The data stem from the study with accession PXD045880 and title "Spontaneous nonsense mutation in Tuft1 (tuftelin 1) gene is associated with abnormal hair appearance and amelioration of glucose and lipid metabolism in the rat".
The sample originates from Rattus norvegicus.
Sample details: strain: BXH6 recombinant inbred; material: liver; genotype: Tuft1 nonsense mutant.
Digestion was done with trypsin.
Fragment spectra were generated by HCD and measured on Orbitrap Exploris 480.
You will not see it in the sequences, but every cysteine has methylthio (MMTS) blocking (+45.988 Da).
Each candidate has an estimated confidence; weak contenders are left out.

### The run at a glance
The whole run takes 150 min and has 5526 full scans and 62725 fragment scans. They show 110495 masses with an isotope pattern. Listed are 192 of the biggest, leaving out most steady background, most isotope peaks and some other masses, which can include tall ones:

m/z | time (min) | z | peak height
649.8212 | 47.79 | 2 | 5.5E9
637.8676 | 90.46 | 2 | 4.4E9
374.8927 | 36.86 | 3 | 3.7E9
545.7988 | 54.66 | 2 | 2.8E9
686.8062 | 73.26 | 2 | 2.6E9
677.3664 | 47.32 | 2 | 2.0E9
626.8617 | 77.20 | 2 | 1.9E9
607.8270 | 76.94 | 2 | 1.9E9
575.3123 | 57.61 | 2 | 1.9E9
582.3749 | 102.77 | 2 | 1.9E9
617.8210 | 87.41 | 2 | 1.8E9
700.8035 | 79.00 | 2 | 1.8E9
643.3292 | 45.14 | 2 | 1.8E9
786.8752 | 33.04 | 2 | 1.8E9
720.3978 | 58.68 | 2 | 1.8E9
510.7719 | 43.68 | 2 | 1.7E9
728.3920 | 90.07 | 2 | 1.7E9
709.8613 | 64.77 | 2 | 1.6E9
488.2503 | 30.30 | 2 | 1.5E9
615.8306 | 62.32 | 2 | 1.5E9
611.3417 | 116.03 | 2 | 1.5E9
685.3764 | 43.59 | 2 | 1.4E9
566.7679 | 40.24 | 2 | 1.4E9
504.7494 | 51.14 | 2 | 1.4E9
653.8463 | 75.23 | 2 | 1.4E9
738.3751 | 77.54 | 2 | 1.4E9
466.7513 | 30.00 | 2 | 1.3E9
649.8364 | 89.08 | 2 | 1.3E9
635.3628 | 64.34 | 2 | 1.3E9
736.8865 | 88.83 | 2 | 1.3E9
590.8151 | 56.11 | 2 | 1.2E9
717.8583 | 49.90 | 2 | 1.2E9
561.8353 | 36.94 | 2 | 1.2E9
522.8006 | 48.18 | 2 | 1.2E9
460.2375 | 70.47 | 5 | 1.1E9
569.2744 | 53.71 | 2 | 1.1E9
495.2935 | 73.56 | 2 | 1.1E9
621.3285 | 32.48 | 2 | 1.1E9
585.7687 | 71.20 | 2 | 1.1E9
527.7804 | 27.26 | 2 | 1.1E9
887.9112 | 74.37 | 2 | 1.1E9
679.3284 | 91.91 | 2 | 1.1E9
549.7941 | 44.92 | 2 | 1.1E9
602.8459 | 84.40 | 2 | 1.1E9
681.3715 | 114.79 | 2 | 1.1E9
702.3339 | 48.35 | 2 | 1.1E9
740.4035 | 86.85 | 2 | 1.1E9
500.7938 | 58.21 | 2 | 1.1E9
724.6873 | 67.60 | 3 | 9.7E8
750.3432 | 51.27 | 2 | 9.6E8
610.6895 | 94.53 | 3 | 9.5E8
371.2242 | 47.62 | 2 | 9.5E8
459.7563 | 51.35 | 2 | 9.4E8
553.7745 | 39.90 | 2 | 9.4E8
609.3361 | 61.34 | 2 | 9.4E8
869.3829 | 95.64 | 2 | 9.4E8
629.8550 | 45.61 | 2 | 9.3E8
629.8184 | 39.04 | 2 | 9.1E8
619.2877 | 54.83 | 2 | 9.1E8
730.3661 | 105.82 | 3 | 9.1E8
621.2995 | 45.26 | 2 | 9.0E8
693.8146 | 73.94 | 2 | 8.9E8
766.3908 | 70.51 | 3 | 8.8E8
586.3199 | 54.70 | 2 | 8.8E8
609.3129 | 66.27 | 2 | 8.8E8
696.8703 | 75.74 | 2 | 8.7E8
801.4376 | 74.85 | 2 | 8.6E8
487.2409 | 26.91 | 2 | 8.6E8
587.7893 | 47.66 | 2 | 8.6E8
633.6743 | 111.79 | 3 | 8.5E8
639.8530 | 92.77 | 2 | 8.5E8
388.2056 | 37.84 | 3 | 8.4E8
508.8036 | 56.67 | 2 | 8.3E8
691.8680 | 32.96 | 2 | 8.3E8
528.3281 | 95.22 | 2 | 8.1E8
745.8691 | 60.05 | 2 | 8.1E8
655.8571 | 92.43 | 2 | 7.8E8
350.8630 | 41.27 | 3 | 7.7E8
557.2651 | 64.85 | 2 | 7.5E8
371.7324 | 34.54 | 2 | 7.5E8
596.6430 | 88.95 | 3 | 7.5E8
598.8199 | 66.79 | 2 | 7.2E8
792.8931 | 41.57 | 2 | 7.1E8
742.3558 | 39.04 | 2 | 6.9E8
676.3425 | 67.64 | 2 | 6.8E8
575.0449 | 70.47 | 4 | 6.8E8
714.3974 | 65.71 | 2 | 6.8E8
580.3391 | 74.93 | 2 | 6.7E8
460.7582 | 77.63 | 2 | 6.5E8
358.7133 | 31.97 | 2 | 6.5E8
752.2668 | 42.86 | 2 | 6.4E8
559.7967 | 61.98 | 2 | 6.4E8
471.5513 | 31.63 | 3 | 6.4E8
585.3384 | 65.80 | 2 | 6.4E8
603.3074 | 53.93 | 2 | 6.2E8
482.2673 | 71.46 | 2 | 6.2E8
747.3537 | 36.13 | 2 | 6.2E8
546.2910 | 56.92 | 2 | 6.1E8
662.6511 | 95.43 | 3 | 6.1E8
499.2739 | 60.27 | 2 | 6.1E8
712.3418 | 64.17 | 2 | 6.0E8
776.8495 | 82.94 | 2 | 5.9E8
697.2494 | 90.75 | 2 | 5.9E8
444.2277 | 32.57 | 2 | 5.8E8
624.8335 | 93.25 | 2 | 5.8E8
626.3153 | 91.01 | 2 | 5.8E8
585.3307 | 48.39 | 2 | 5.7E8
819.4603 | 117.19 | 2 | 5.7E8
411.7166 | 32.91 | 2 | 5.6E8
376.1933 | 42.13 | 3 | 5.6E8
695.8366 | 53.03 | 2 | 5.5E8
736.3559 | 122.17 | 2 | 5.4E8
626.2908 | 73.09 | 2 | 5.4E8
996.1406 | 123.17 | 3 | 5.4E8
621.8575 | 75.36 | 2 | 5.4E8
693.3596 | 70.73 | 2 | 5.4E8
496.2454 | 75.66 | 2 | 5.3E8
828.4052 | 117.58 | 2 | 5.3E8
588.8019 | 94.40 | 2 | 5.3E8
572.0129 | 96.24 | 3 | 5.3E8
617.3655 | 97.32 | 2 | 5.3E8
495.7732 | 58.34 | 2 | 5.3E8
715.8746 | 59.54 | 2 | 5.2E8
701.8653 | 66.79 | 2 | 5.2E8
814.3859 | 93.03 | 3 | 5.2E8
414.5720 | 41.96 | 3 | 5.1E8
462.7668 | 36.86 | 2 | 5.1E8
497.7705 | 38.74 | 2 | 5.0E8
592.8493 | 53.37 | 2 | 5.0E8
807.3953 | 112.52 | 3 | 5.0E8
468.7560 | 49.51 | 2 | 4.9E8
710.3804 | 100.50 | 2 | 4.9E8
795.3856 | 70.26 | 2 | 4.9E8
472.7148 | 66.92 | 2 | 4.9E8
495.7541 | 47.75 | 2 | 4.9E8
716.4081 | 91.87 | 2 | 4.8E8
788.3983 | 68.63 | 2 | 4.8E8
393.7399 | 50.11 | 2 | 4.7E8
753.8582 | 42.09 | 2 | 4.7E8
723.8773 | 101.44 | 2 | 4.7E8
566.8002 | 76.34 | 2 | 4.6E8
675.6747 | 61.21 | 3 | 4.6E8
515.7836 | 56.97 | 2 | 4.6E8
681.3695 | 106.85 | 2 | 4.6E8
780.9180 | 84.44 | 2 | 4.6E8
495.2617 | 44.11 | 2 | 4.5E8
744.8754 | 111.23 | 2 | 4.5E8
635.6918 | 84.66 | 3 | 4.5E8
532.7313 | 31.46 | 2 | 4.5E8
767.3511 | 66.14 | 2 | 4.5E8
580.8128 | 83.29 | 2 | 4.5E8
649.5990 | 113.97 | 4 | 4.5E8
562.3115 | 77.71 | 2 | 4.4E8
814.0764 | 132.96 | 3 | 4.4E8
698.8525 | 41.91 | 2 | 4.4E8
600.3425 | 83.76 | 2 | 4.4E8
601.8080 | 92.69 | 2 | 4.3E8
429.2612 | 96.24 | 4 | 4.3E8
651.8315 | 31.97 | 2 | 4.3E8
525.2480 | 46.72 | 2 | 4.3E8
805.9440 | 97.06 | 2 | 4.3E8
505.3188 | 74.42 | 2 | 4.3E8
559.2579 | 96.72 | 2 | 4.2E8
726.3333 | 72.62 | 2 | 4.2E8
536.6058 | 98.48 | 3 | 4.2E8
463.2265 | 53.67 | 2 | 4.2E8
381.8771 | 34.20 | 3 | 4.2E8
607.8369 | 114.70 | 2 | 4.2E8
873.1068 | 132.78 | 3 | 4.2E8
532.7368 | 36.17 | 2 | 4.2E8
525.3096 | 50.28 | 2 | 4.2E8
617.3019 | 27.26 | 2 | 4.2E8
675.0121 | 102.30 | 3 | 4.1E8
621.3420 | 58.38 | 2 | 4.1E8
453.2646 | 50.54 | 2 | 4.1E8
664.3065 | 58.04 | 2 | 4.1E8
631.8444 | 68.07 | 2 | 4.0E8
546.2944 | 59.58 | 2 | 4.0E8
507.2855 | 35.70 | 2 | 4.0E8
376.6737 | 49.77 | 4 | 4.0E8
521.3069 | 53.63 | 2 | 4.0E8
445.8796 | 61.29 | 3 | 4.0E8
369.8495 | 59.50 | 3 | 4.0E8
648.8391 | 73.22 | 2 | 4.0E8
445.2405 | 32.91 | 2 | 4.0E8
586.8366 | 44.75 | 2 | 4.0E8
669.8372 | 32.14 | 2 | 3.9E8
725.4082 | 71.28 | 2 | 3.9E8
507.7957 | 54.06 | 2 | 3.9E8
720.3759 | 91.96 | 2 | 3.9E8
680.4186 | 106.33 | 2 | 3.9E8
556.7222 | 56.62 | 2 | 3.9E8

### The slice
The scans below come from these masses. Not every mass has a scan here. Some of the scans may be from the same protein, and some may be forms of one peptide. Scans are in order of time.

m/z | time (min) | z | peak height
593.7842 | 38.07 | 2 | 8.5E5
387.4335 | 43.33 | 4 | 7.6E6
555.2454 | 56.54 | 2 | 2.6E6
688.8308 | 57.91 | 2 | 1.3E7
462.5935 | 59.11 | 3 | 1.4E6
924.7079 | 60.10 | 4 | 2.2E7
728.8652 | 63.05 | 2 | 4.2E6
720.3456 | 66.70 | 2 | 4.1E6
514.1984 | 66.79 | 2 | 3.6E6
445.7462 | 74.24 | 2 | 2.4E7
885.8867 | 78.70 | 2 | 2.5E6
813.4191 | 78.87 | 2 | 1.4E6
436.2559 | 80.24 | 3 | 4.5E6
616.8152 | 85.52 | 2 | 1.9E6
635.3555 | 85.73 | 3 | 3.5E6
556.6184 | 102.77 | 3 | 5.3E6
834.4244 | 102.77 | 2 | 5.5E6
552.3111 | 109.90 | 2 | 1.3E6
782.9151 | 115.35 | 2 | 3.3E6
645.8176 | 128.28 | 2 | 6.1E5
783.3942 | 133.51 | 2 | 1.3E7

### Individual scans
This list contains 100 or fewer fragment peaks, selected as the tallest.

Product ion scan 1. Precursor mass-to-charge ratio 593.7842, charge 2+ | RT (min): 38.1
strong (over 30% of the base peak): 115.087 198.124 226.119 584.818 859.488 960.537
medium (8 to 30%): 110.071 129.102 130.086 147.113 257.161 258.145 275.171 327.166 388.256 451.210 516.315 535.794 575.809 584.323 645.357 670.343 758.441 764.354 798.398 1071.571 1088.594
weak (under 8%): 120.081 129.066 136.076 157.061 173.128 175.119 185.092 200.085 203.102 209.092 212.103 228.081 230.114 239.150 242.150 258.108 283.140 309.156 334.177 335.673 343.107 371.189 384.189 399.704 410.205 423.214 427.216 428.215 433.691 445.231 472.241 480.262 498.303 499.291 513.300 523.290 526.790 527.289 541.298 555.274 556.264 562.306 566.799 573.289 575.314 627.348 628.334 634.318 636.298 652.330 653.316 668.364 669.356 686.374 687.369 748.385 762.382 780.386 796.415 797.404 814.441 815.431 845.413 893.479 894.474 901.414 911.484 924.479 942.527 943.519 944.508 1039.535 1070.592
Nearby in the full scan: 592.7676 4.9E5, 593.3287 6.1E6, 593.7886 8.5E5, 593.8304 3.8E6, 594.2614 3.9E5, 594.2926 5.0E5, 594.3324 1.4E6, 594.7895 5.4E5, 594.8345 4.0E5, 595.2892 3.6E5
Annotated peaks: 175.12 (y1 +R) | 636.30 (y5) | 764.35 (y6 +Q) | 901.41 (y7 +H) | 451.21 (y7^2) | 423.21 (b3 +WVH) | 433.69 (b7-H2O^2) | 110.07 (imm. H)
Putative IDs:
1. WVHQACLQR, 90%

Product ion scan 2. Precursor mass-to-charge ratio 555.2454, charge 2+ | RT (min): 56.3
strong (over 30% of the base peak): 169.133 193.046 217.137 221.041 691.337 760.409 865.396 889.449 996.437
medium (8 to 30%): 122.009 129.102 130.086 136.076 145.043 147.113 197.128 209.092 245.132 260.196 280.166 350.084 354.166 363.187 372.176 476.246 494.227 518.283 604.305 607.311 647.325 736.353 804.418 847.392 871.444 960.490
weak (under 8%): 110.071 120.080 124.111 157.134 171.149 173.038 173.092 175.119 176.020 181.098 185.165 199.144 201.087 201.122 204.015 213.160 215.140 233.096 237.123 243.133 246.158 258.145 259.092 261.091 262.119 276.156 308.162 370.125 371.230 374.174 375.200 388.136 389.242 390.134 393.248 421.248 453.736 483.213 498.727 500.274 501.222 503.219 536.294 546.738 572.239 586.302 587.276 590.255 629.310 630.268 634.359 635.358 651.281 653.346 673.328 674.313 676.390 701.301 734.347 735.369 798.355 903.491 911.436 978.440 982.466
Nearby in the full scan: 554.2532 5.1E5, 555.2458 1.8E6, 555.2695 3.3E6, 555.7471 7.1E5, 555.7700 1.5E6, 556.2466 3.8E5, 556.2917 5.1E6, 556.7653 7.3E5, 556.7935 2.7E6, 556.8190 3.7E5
Annotated peaks: 147.11 (y1 +K) | 260.20 (y2 +L) | 389.24 (y3 +E) | 518.28 (y4 +E) | 647.33 (y5 +E) | 760.41 (y6 +L) | 889.45 (y7 +E) | 960.49 (y8 +A) | 221.04 (b2 +CA) | 350.08 (b3 +E) | 129.10 (y1-H2O) | 130.09 (y1-NH3) | 371.23 (y3-H2O) | 500.27 (y4-H2O) | 629.31 (y5-H2O) | 871.44 (y7-H2O) | 122.01 (a1) | 193.05 (a2) | 546.74 (precursor-NH3^2) | 354.17 (int. ELE-H2O) | 370.13 (int. EEE-H2O) | 372.18 (int. ELE) | 388.14 (int. EEE) | 501.22 (int. ELEE)
Putative IDs:
1. CAELEEELK, 99%

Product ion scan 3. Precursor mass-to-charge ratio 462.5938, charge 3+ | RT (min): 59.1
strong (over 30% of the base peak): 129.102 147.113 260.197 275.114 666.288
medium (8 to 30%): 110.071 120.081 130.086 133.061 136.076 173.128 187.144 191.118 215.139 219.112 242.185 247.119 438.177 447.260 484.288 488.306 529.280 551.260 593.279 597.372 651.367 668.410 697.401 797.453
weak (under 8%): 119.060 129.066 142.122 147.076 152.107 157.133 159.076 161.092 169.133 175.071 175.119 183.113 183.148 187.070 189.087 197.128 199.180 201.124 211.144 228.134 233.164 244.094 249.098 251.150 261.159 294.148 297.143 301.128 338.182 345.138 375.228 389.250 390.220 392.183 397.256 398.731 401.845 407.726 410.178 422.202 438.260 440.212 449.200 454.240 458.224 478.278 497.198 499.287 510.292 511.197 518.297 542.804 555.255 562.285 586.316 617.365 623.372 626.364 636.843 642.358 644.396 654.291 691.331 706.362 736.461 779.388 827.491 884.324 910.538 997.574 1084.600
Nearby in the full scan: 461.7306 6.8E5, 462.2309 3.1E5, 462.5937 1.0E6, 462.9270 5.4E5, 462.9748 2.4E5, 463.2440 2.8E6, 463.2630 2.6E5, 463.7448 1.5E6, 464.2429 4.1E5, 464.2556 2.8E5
Annotated peaks: 147.11 (y1 +K) | 260.20 (y2 +L) | 397.26 (y3 +H) | 484.29 (y4 +S) | 597.37 (y5 +L) | 668.41 (y6 +A) | 797.45 (y7 +E) | 910.54 (y8 +I) | 997.57 (y9 +S) | 499.29 (y9^2) | 1084.60 (y10 +S) | 542.80 (y10^2) | 586.32 (y11^2 +S) | 636.84 (y12^2 +T) | 215.14 (b2 +LT) | 129.10 (y1-H2O) | 130.09 (y1-NH3) | 242.19 (y2-H2O) | 447.26 (y8-NH3^2) | 197.13 (b2-H2O) | 458.22 (b5-H2O) | 187.14 (a2) | 338.18 (int. LSH) | 110.07 (imm. H)
Putative IDs:
1. LTSSSIEALSHLK, 99%

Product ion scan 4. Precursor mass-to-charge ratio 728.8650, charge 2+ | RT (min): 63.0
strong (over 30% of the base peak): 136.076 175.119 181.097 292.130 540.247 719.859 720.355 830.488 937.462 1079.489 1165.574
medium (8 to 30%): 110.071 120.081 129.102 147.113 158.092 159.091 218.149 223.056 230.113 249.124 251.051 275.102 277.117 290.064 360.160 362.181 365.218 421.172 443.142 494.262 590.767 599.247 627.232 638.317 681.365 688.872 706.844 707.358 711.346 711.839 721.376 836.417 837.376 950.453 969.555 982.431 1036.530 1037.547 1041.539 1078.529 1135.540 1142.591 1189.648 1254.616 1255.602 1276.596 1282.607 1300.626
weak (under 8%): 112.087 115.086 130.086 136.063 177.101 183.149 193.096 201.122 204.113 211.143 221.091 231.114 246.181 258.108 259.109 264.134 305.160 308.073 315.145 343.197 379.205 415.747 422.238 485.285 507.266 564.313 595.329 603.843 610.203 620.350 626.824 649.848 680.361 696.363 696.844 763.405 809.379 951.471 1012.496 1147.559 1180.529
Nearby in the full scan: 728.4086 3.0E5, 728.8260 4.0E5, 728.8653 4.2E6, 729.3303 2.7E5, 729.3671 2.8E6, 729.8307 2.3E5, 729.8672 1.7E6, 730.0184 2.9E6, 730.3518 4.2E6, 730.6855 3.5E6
Annotated peaks: 175.12 (y1 +R) | 379.21 (y3 +GF) | 507.27 (y4 +Q) | 620.35 (y5 +L) | 830.49 (y7 +PI) | 415.75 (y7^2) | 603.84 (y10^2 +GYR) | 251.05 (b2 +CT) | 308.07 (b3 +G) | 627.23 (b5 +YR) | 837.38 (b7 +PI) | 950.45 (b8 +L) | 1078.53 (b9 +Q) | 1135.54 (b10 +G) | 1282.61 (b11 +F) | 158.09 (y1-NH3) | 305.16 (y2-NH3) | 362.18 (y3-NH3) | 969.56 (y8-NH3) | 485.29 (y8-NH3^2) | 1189.65 (y10-NH3) | 595.33 (y10-NH3^2) | 290.06 (b3-H2O) | 610.20 (b5-NH3) | 223.06 (a2) | 809.38 (a7) | 1254.62 (a11) | 719.86 (precursor-H2O^2) | 720.36 (precursor-NH3^2) | 183.15 (int. PI-CO) | 193.10 (int. GY-CO) | 211.14 (int. PI) | 221.09 (int. GY) | 112.09 (imm. R-NH3) | 120.08 (imm. F) | 136.08 (imm. Y)
Putative IDs:
1. CTGYRPILQGFR, 99%

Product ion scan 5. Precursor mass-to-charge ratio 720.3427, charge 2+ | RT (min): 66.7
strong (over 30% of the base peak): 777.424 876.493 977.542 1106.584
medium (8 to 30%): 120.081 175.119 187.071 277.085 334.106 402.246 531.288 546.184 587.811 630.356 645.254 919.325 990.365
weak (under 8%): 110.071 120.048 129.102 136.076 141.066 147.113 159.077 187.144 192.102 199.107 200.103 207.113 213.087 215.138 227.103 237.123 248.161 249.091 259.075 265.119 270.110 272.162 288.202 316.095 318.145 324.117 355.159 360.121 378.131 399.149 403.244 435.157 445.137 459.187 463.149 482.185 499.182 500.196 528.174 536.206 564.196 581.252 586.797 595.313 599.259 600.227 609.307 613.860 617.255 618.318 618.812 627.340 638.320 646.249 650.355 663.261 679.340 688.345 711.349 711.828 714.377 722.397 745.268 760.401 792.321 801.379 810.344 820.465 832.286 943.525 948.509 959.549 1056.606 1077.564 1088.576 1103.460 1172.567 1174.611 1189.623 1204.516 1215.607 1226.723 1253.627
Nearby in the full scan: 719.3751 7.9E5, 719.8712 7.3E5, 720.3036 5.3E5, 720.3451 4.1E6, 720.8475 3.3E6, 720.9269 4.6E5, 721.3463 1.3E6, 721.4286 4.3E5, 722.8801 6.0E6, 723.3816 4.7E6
Annotated peaks: 175.12 (y1 +R) | 288.20 (y2 +L) | 402.25 (y3 +N) | 531.29 (y4 +E) | 630.36 (y5 +V) | 777.42 (y6 +F) | 876.49 (y7 +V) | 977.54 (y8 +T) | 1106.58 (y9 +E) | 1253.63 (y10 +M(ox)) | 187.07 (b2 +GE) | 334.11 (b3 +M(ox)) | 463.15 (b4 +E) | 564.20 (b5 +T) | 663.26 (b6 +V) | 760.40 (y6-NH3) | 1088.58 (y9-H2O) | 1189.62 (y10-CH4SO) | 270.11 (b3-CH4SO) | 316.10 (b3-H2O) | 399.15 (b4-CH4SO) | 445.14 (b4-H2O) | 500.20 (b5-CH4SO) | 546.18 (b5-H2O) | 645.25 (b6-H2O) | 792.32 (b7-H2O) | 159.08 (a2) | 435.16 (a4) | 536.21 (a5) | 688.35 (precursor-CH4SO^2) | 711.83 (precursor-NH3^2) | 249.09 (int. EM(ox)-CO) | 259.08 (int. EM(ox)-H2O) | 277.09 (int. EM(ox)) | 360.12 (int. M(ox)ET-H2O) | 378.13 (int. M(ox)ET) | 120.08 (imm. F)
Putative IDs:
1. GEM(ox)ETVFVENLR, 99%

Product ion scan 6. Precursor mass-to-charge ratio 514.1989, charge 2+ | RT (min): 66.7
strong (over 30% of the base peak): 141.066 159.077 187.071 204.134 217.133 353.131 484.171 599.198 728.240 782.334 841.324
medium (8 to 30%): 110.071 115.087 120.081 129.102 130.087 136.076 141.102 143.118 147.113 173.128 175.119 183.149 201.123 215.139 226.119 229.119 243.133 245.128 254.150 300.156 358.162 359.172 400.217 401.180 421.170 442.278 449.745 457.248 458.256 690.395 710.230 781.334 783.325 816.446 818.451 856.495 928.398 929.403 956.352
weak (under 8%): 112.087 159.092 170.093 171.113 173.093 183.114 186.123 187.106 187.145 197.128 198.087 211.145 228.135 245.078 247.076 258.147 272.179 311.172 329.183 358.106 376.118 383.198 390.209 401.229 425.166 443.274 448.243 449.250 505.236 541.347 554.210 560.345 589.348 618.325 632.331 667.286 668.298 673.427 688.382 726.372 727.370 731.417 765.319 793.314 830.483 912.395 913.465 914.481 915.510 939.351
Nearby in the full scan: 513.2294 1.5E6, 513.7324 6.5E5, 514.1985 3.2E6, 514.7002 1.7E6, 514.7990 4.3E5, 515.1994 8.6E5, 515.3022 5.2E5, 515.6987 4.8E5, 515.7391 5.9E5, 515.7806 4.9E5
Annotated peaks: 147.11 (y1 +K) | 204.13 (y2 +G) | 353.13 (y3 +C) | 484.17 (y4 +M) | 599.20 (y5 +D) | 728.24 (y6 +E) | 841.32 (y7 +L) | 421.17 (y7^2) | 956.35 (y8 +D) | 187.07 (b2 +AD) | 300.16 (b3 +L) | 129.10 (y1-H2O) | 130.09 (y1-NH3) | 186.12 (y2-H2O) | 187.11 (y2-NH3) | 710.23 (y6-H2O) | 159.08 (a2) | 358.11 (int. EDM-H2O) | 358.16 (int. DLE) | 376.12 (int. EDM)
Putative IDs:
1. ADLEDMCGK, 99%

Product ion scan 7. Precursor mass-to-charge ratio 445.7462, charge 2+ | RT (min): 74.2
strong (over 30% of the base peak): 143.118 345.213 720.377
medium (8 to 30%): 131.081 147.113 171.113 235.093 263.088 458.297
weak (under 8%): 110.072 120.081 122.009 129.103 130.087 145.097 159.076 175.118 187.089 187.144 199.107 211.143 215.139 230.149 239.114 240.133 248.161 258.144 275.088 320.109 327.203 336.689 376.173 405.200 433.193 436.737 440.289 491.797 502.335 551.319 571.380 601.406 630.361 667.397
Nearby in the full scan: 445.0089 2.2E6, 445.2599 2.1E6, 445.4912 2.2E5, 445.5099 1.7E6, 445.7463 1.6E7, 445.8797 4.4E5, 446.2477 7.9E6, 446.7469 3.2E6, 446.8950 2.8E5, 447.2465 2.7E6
Annotated peaks: 147.11 (y1 +K) | 248.16 (y2 +T) | 345.21 (y3 +P) | 458.30 (y4 +I) | 571.38 (y5 +I) | 720.38 (y6 +C) | 171.11 (b2 +GL) | 320.11 (b3 +C) | 433.19 (b4 +I) | 129.10 (y1-H2O) | 130.09 (y1-NH3) | 230.15 (y2-H2O) | 327.20 (y3-H2O) | 440.29 (y4-H2O) | 143.12 (a2) | 405.20 (a4) | 436.74 (precursor-H2O^2) | 199.11 (int. PT) | 211.14 (int. IP) | 235.09 (int. LC-CO) | 263.09 (int. LC) | 376.17 (int. LCI)
Putative IDs:
1. GLCIIPTK, 99%

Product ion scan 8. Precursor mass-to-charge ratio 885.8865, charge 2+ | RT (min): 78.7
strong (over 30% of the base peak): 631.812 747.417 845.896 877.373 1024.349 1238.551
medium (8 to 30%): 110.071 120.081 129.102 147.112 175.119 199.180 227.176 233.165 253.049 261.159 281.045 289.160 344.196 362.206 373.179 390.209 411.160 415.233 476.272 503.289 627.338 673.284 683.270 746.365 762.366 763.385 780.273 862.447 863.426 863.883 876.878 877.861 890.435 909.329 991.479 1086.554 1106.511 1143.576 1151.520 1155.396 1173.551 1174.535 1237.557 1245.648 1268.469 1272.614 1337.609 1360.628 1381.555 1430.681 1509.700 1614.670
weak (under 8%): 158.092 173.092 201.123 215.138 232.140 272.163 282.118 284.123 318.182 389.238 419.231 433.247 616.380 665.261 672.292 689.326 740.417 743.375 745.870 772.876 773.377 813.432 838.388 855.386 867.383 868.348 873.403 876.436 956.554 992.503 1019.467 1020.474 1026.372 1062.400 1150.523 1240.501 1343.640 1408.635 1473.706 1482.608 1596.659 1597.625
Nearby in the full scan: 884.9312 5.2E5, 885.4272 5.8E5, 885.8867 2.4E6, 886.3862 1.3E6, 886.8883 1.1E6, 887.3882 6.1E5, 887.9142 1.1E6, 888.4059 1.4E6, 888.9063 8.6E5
Annotated peaks: 175.12 (y1 +R) | 232.14 (y2 +G) | 289.16 (y3 +G) | 390.21 (y4 +T) | 503.29 (y5 +I) | 616.38 (y6 +L) | 747.42 (y7 +M) | 862.45 (y8 +D) | 991.48 (y9 +E) | 1106.51 (y10 +D) | 631.81 (y11^2 +R) | 689.33 (y12^2 +D) | 745.87 (y13^2 +L) | 281.05 (b2 +CM) | 665.26 (b5 +LDR) | 780.27 (b6 +D) | 909.33 (b7 +E) | 1024.35 (b8 +D) | 1155.40 (b9 +M) | 1268.47 (b10 +L) | 1381.56 (b11 +I) | 1482.61 (b12 +T) | 1596.66 (b14 +GG) | 158.09 (y1-NH3) | 373.18 (y4-NH3) | 1360.63 (y12-NH3) | 1473.71 (y13-NH3) | 253.05 (a2) | 876.88 (precursor-H2O^2) | 877.37 (precursor-NH3^2) | 199.18 (int. LI-CO) | 215.14 (int. IT) | 227.18 (int. LI) | 272.16 (int. ITG)
Putative IDs:
1. CMLDRDEDMLITGGR, 99%

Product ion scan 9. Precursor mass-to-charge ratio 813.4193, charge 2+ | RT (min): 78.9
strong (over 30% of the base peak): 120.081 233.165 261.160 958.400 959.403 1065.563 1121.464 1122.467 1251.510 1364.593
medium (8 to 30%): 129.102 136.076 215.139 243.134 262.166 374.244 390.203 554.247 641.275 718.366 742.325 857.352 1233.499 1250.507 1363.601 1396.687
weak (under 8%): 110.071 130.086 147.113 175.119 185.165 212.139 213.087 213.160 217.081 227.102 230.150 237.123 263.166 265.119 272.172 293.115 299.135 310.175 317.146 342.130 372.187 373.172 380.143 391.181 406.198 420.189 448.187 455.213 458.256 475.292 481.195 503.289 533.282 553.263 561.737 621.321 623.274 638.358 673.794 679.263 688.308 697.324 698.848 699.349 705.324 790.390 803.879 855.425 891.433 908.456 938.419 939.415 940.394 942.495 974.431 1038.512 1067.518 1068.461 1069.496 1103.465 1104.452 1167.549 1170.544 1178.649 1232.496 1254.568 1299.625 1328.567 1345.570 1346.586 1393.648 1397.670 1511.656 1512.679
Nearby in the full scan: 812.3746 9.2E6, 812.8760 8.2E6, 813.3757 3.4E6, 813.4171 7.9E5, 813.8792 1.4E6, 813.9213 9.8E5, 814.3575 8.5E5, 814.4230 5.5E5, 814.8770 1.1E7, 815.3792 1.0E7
Annotated peaks: 175.12 (y1 +R) | 272.17 (y2 +P) | 458.26 (y3 +W) | 621.32 (y4 +Y) | 718.37 (y5 +P) | 855.43 (y6 +H) | 1065.56 (y8 +PL) | 533.28 (y8^2) | 1178.65 (y9 +L) | 317.15 (b3 +TTN) | 448.19 (b4 +M) | 908.46 (b8) | 299.14 (b3-H2O) | 891.43 (b8-NH3) | 420.19 (a4) | 110.07 (imm. H) | 136.08 (imm. Y)
Putative IDs:
1. TTNMLPLHPYWPR, 90%
Apparently also in the isolation window: LFLEYTDTSYEDK, 2+, precursor 812.37. Ions: 147.11 (y1) | 261.16 (b2) | 374.24 (b3) | 391.18 (y3) | 503.29 (b4) | 554.25 (y4) | 641.28 (y5) | 742.33 (y6) | 857.35 (y7) | 958.40 (y8) | 1121.46 (y9) | 1250.51 (y10)

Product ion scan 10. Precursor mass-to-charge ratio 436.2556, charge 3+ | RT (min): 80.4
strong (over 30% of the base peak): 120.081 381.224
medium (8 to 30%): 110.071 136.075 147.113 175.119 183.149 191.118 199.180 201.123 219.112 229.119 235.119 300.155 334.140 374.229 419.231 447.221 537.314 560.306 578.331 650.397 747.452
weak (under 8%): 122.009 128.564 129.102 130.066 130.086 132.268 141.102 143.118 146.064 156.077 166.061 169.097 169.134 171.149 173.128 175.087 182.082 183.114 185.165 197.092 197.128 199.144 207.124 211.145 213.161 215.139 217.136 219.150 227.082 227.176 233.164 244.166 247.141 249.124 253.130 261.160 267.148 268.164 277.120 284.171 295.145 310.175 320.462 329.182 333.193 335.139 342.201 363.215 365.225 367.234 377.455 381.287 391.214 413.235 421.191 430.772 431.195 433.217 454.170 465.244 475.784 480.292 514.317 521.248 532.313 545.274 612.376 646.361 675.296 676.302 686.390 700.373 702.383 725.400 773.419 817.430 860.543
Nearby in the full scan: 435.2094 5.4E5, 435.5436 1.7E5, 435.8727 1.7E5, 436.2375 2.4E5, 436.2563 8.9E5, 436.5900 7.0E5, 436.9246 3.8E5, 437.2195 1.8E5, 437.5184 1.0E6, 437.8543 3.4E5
Annotated peaks: 147.11 (y1 +K) | 284.17 (y2 +H) | 381.22 (y3 +P) | 191.12 (y3^2) | 480.29 (y4 +V) | 537.31 (y5 +G) | 650.40 (y6 +L) | 747.45 (y7 +P) | 374.23 (y7^2) | 860.54 (y8 +L) | 430.77 (y8^2) | 219.11 (b2 +FA) | 334.14 (b3 +D) | 447.22 (b4 +I) | 560.31 (b5 +L) | 129.10 (y1-H2O) | 130.09 (y1-NH3) | 267.15 (y2-NH3) | 363.22 (y3-H2O) | 419.23 (a4) | 532.31 (a5) | 169.13 (int. VP-CO) | 183.15 (int. LP-CO) | 197.13 (int. VP) | 199.18 (int. IL-CO) | 201.12 (int. DI-CO) | 207.12 (int. PH-CO) | 211.15 (int. LP) | 227.18 (int. IL) | 229.12 (int. DI) | 235.12 (int. PH) | 268.16 (int. PLG) | 300.16 (int. ADI) | 342.20 (int. DIL) | 367.23 (int. PLGV) | 110.07 (imm. H) | 120.08 (imm. F)
Putative IDs:
1. FADILPLGVPHK, 99%

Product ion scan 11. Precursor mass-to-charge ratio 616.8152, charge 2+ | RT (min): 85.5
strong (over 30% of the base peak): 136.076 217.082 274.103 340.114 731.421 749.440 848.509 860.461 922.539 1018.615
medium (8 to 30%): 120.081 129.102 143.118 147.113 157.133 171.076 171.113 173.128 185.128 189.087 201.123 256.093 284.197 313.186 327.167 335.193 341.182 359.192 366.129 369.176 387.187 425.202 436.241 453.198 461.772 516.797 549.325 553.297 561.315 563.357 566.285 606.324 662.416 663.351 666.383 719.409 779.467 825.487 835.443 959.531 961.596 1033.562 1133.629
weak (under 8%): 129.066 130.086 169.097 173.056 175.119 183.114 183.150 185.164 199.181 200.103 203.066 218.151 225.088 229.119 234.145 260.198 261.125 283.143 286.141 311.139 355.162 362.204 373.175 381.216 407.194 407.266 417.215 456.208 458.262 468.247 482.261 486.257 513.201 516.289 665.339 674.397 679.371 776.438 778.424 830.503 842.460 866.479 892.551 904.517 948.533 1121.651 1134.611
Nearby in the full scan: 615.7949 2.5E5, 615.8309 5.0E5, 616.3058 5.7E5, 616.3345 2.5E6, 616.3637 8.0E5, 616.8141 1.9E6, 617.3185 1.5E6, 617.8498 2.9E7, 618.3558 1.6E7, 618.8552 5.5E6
Annotated peaks: 175.12 (y1 +R) | 561.32 (y4 +SWL) | 674.40 (y5 +L) | 731.42 (y6 +G) | 860.46 (y7 +E) | 959.53 (y8 +V) | 173.06 (b2 +GD) | 274.10 (b3 +T) | 373.18 (b4 +V) | 842.46 (y7-H2O) | 256.09 (b3-H2O) | 355.16 (b4-H2O)
Putative IDs:
1. GDTVEGLSWLR, 99%

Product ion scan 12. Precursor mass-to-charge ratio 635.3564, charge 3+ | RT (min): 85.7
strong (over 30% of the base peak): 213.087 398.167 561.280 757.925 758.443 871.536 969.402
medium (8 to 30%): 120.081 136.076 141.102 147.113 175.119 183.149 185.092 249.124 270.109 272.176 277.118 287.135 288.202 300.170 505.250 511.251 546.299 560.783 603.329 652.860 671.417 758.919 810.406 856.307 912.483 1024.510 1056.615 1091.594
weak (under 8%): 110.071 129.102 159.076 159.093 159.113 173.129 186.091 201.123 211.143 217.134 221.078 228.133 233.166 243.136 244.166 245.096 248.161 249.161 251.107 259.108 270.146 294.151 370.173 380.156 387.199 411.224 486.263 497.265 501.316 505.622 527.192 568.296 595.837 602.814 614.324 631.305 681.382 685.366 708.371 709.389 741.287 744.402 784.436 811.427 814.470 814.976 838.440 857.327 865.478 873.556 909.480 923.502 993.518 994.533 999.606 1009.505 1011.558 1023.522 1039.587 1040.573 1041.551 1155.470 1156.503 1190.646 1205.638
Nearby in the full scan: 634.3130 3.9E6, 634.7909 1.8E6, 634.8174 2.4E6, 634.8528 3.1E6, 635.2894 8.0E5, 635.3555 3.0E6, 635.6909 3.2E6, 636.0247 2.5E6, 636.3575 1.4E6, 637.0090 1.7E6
Annotated peaks: 175.12 (y1 +R) | 387.20 (y3 +PD) | 486.26 (y4 +V) | 614.32 (y5 +Q) | 685.37 (y6 +A) | 784.44 (y7 +V) | 912.48 (y8 +Q) | 1011.56 (y9 +V) | 1205.64 (y11 +GH) | 603.33 (y11^2) | 652.86 (y12^2 +V) | 709.39 (y13^2 +I) | 757.93 (y14^2 +P) | 505.62 (y14^3) | 814.47 (y15^2 +L) | 277.12 (b2 +EF) | 865.48 (b16^2) | 370.17 (y3-NH3) | 994.53 (y9-NH3) | 259.11 (b2-H2O) | 249.12 (a2) | 110.07 (imm. H) | 120.08 (imm. F) | 814.98 (y15^2 isotope)
Putative IDs:
1. EFLPIVGHVQVAQVPDR, 99%

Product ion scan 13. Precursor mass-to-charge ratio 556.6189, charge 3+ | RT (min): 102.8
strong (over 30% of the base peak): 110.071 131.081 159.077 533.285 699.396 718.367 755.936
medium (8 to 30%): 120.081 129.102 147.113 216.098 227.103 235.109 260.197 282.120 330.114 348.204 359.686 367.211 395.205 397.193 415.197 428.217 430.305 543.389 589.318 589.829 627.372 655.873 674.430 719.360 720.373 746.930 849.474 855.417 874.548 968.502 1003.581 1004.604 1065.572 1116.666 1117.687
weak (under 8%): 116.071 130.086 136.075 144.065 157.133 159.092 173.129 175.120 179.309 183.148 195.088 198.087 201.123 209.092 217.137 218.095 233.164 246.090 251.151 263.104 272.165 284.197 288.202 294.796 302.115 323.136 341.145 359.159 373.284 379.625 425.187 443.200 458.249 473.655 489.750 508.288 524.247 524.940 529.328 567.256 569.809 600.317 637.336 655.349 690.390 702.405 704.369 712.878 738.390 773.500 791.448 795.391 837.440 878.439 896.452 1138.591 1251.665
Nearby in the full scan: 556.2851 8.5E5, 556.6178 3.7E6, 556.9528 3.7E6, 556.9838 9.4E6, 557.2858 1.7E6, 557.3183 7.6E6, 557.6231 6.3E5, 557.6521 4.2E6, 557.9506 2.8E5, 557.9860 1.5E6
Relative to scan 9, the neutral mass is about 42.01 Da heavier. Shared peaks include scan 9's y1, y3, y5, y6, y8 and y8^2. Shifted by that mass: that scan's b3 to 359.16.
Annotated peaks: 175.12 (y1 +R) | 458.25 (y3 +WP) | 718.37 (y5 +PY) | 359.69 (y5^2) | 855.42 (y6 +H) | 428.22 (y6^2) | 968.50 (y7 +L) | 1065.57 (y8 +P) | 533.29 (y8^2) | 589.83 (y9^2 +L) | 655.35 (y10^2 +M) | 144.07 (b1 +(ac)-T) | 359.16 (b3 +TN) | 227.10 (b2-H2O) | 341.15 (b3-H2O) | 116.07 (a1) | 348.20 (int. PLH) | 110.07 (imm. H) | 136.08 (imm. Y) | 159.09 (imm. W)
Putative IDs:
1. (ac)-TTNMLPLHPYWPR, 99%
Apparently also in the isolation window: SALSGHLETVMLGLLK, 3+, precursor 556.98. Ions: 147.11 (y1) | 159.08 (b2) | 260.20 (y2) | 373.28 (y3) | 430.31 (y4) | 543.39 (y5) | 674.43 (y6) | 773.50 (y7) | 874.55 (y8) | 896.45 (b9) | 1003.58 (y9) | 1116.67 (y10)

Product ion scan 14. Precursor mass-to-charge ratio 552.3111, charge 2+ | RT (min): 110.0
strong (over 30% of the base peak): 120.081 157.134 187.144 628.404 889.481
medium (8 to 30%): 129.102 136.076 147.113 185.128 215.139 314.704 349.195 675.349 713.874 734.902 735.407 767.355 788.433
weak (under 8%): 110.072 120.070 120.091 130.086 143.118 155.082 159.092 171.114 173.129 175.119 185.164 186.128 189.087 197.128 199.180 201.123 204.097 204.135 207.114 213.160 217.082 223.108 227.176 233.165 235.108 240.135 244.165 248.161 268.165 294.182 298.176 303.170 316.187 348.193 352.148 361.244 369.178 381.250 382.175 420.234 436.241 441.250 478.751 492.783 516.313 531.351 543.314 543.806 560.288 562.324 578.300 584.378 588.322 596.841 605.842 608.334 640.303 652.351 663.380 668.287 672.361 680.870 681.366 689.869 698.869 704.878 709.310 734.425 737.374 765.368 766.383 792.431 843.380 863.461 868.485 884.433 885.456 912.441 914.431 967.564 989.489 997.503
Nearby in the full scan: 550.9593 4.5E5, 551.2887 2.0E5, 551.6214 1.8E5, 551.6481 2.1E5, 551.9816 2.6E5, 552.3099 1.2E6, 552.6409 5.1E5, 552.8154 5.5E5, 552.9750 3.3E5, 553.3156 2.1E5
Annotated peaks: 147.11 (y1 +K) | 294.18 (y2 +F) | 441.25 (y3 +F) | 588.32 (y4 +F) | 675.35 (y5 +S) | 788.43 (y6 +L) | 889.48 (y7 +T) | 215.14 (b2 +TL) | 316.19 (b3 +T) | 663.38 (b6 +LSF) | 129.10 (y1-H2O) | 130.09 (y1-NH3) | 436.24 (y7-H2O^2) | 492.78 (y8-H2O^2) | 197.13 (b2-H2O) | 298.18 (b3-H2O) | 792.43 (b7-H2O) | 187.14 (a2) | 173.13 (int. LS-CO) | 201.12 (int. LS) | 207.11 (int. SF-CO) | 235.11 (int. SF) | 348.19 (int. LSF) | 382.18 (int. SFF) | 120.08 (imm. F)
Putative IDs:
1. TLTLSFFFK, 99%

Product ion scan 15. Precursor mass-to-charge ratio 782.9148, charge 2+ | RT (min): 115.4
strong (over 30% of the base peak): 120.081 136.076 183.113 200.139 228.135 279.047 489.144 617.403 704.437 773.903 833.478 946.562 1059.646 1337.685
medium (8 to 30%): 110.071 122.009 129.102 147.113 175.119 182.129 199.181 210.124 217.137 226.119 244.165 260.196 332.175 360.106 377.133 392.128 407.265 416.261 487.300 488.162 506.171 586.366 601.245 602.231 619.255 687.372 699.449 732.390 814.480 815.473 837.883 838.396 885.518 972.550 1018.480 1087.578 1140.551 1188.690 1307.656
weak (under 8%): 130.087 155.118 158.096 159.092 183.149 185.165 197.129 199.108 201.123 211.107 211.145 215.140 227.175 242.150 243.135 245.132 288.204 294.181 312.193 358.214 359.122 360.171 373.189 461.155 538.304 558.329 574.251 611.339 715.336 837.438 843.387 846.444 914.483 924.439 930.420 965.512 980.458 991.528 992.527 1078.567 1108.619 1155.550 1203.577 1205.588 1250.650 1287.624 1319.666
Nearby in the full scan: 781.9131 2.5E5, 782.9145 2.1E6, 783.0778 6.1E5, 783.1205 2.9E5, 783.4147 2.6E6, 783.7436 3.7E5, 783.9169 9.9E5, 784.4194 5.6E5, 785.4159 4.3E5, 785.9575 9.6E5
Annotated peaks: 147.11 (y1 +K) | 260.20 (y2 +L) | 407.27 (y3 +F) | 617.40 (y5 +PL) | 704.44 (y6 +S) | 833.48 (y7 +E) | 946.56 (y8 +I) | 1059.65 (y9 +I) | 1188.69 (y10 +E) | 1337.69 (y11 +C) | 228.14 (b2 +QV) | 377.13 (b3 +C) | 506.17 (b4 +E) | 619.26 (b5 +I) | 129.10 (y1-H2O) | 130.09 (y1-NH3) | 815.47 (y7-H2O) | 1319.67 (y11-H2O) | 210.12 (b2-H2O) | 211.11 (b2-NH3) | 359.12 (b3-H2O) | 360.11 (b3-NH3) | 488.16 (b4-H2O) | 489.14 (b4-NH3) | 601.25 (b5-H2O) | 602.23 (b5-NH3) | 1140.55 (b10-H2O) | 1287.62 (b11-H2O) | 200.14 (a2) | 773.90 (precursor-H2O^2) | 183.15 (int. PL-CO) | 199.18 (int. II-CO) | 211.15 (int. PL) | 215.14 (int. EI-CO) | 227.18 (int. II) | 243.14 (int. EI) | 279.05 (int. CE) | 358.21 (int. PLF) | 392.13 (int. CEI) | 120.08 (imm. F)
Putative IDs:
1. QVCEIIESPLFLK, 99%

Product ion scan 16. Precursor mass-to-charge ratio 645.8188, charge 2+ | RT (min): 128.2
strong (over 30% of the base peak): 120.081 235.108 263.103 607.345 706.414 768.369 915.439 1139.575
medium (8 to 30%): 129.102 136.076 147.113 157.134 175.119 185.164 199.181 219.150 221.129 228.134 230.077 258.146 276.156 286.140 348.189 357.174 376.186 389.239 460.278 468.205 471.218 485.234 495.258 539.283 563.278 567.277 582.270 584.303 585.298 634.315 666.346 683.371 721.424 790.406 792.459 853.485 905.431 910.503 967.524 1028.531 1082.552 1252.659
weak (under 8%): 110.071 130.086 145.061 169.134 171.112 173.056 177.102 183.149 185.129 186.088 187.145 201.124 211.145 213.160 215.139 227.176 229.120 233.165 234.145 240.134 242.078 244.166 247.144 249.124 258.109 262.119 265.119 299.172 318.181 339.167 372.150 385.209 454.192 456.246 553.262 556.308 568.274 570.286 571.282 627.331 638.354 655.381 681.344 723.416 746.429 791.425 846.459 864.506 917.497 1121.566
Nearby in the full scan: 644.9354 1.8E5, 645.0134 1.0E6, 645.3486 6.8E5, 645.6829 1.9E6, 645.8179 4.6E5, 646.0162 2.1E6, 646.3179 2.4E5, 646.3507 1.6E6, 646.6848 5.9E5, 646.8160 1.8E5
Annotated peaks: 175.12 (y1 +R) | 582.27 (y4 +MFE) | 681.34 (y5 +V) | 768.37 (y6 +S) | 915.44 (y7 +F) | 1028.53 (y8 +L) | 263.10 (b2 +DF) | 376.19 (b3 +L) | 235.11 (a2) | 348.19 (a3) | 495.26 (int. FLFS) | 120.08 (imm. F)
Putative IDs:
1. DFLFSVMFER, 99%

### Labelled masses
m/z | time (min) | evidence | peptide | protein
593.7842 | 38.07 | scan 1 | WVHQACLQR | Marchf5
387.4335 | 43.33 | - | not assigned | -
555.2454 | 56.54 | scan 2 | CAELEEELK | Tpm1
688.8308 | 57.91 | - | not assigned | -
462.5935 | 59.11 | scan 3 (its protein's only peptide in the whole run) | LTSSSIEALSHLK | Cd180 (rests on one peptide)
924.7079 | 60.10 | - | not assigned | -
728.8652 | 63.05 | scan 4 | CTGYRPILQGFR | Xdh
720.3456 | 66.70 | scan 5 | GEM(ox)ETVFVENLR | Hyi
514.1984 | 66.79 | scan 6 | ADLEDMCGK | Xdh
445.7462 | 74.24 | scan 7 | GLCIIPTK | Xdh
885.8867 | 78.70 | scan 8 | CMLDRDEDMLITGGR | Xdh
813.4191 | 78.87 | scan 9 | TTNMLPLHPYWPR | Ebp
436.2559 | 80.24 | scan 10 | FADILPLGVPHK | Cyp2d4
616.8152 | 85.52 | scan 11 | GDTVEGLSWLR | Hyi
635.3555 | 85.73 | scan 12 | EFLPIVGHVQVAQVPDR | Hyi
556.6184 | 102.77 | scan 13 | (ac)-TTNMLPLHPYWPR | Ebp
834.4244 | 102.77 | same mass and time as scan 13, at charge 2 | (ac)-TTNMLPLHPYWPR | Ebp
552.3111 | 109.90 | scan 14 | TLTLSFFFK | Xdh
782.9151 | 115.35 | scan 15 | QVCEIIESPLFLK | Cops6
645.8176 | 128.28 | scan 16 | DFLFSVMFER | Micu2
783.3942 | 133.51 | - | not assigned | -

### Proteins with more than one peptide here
- Scans 4, 6, 7, 8 and 14: 5 peptides of Xanthine dehydrogenase/oxidase (Xdh, P22985). These scans cover residues 149-160, 509-517, 529-537, 825-839 and 997-1004 of its 1331 residues.
- Scans 5, 11 and 12: 3 peptides of Putative hydroxypyruvate isomerase (Hyi, F1LZJ4). These scans cover residues 123-134, 203-219 and 254-264 of its 277 residues.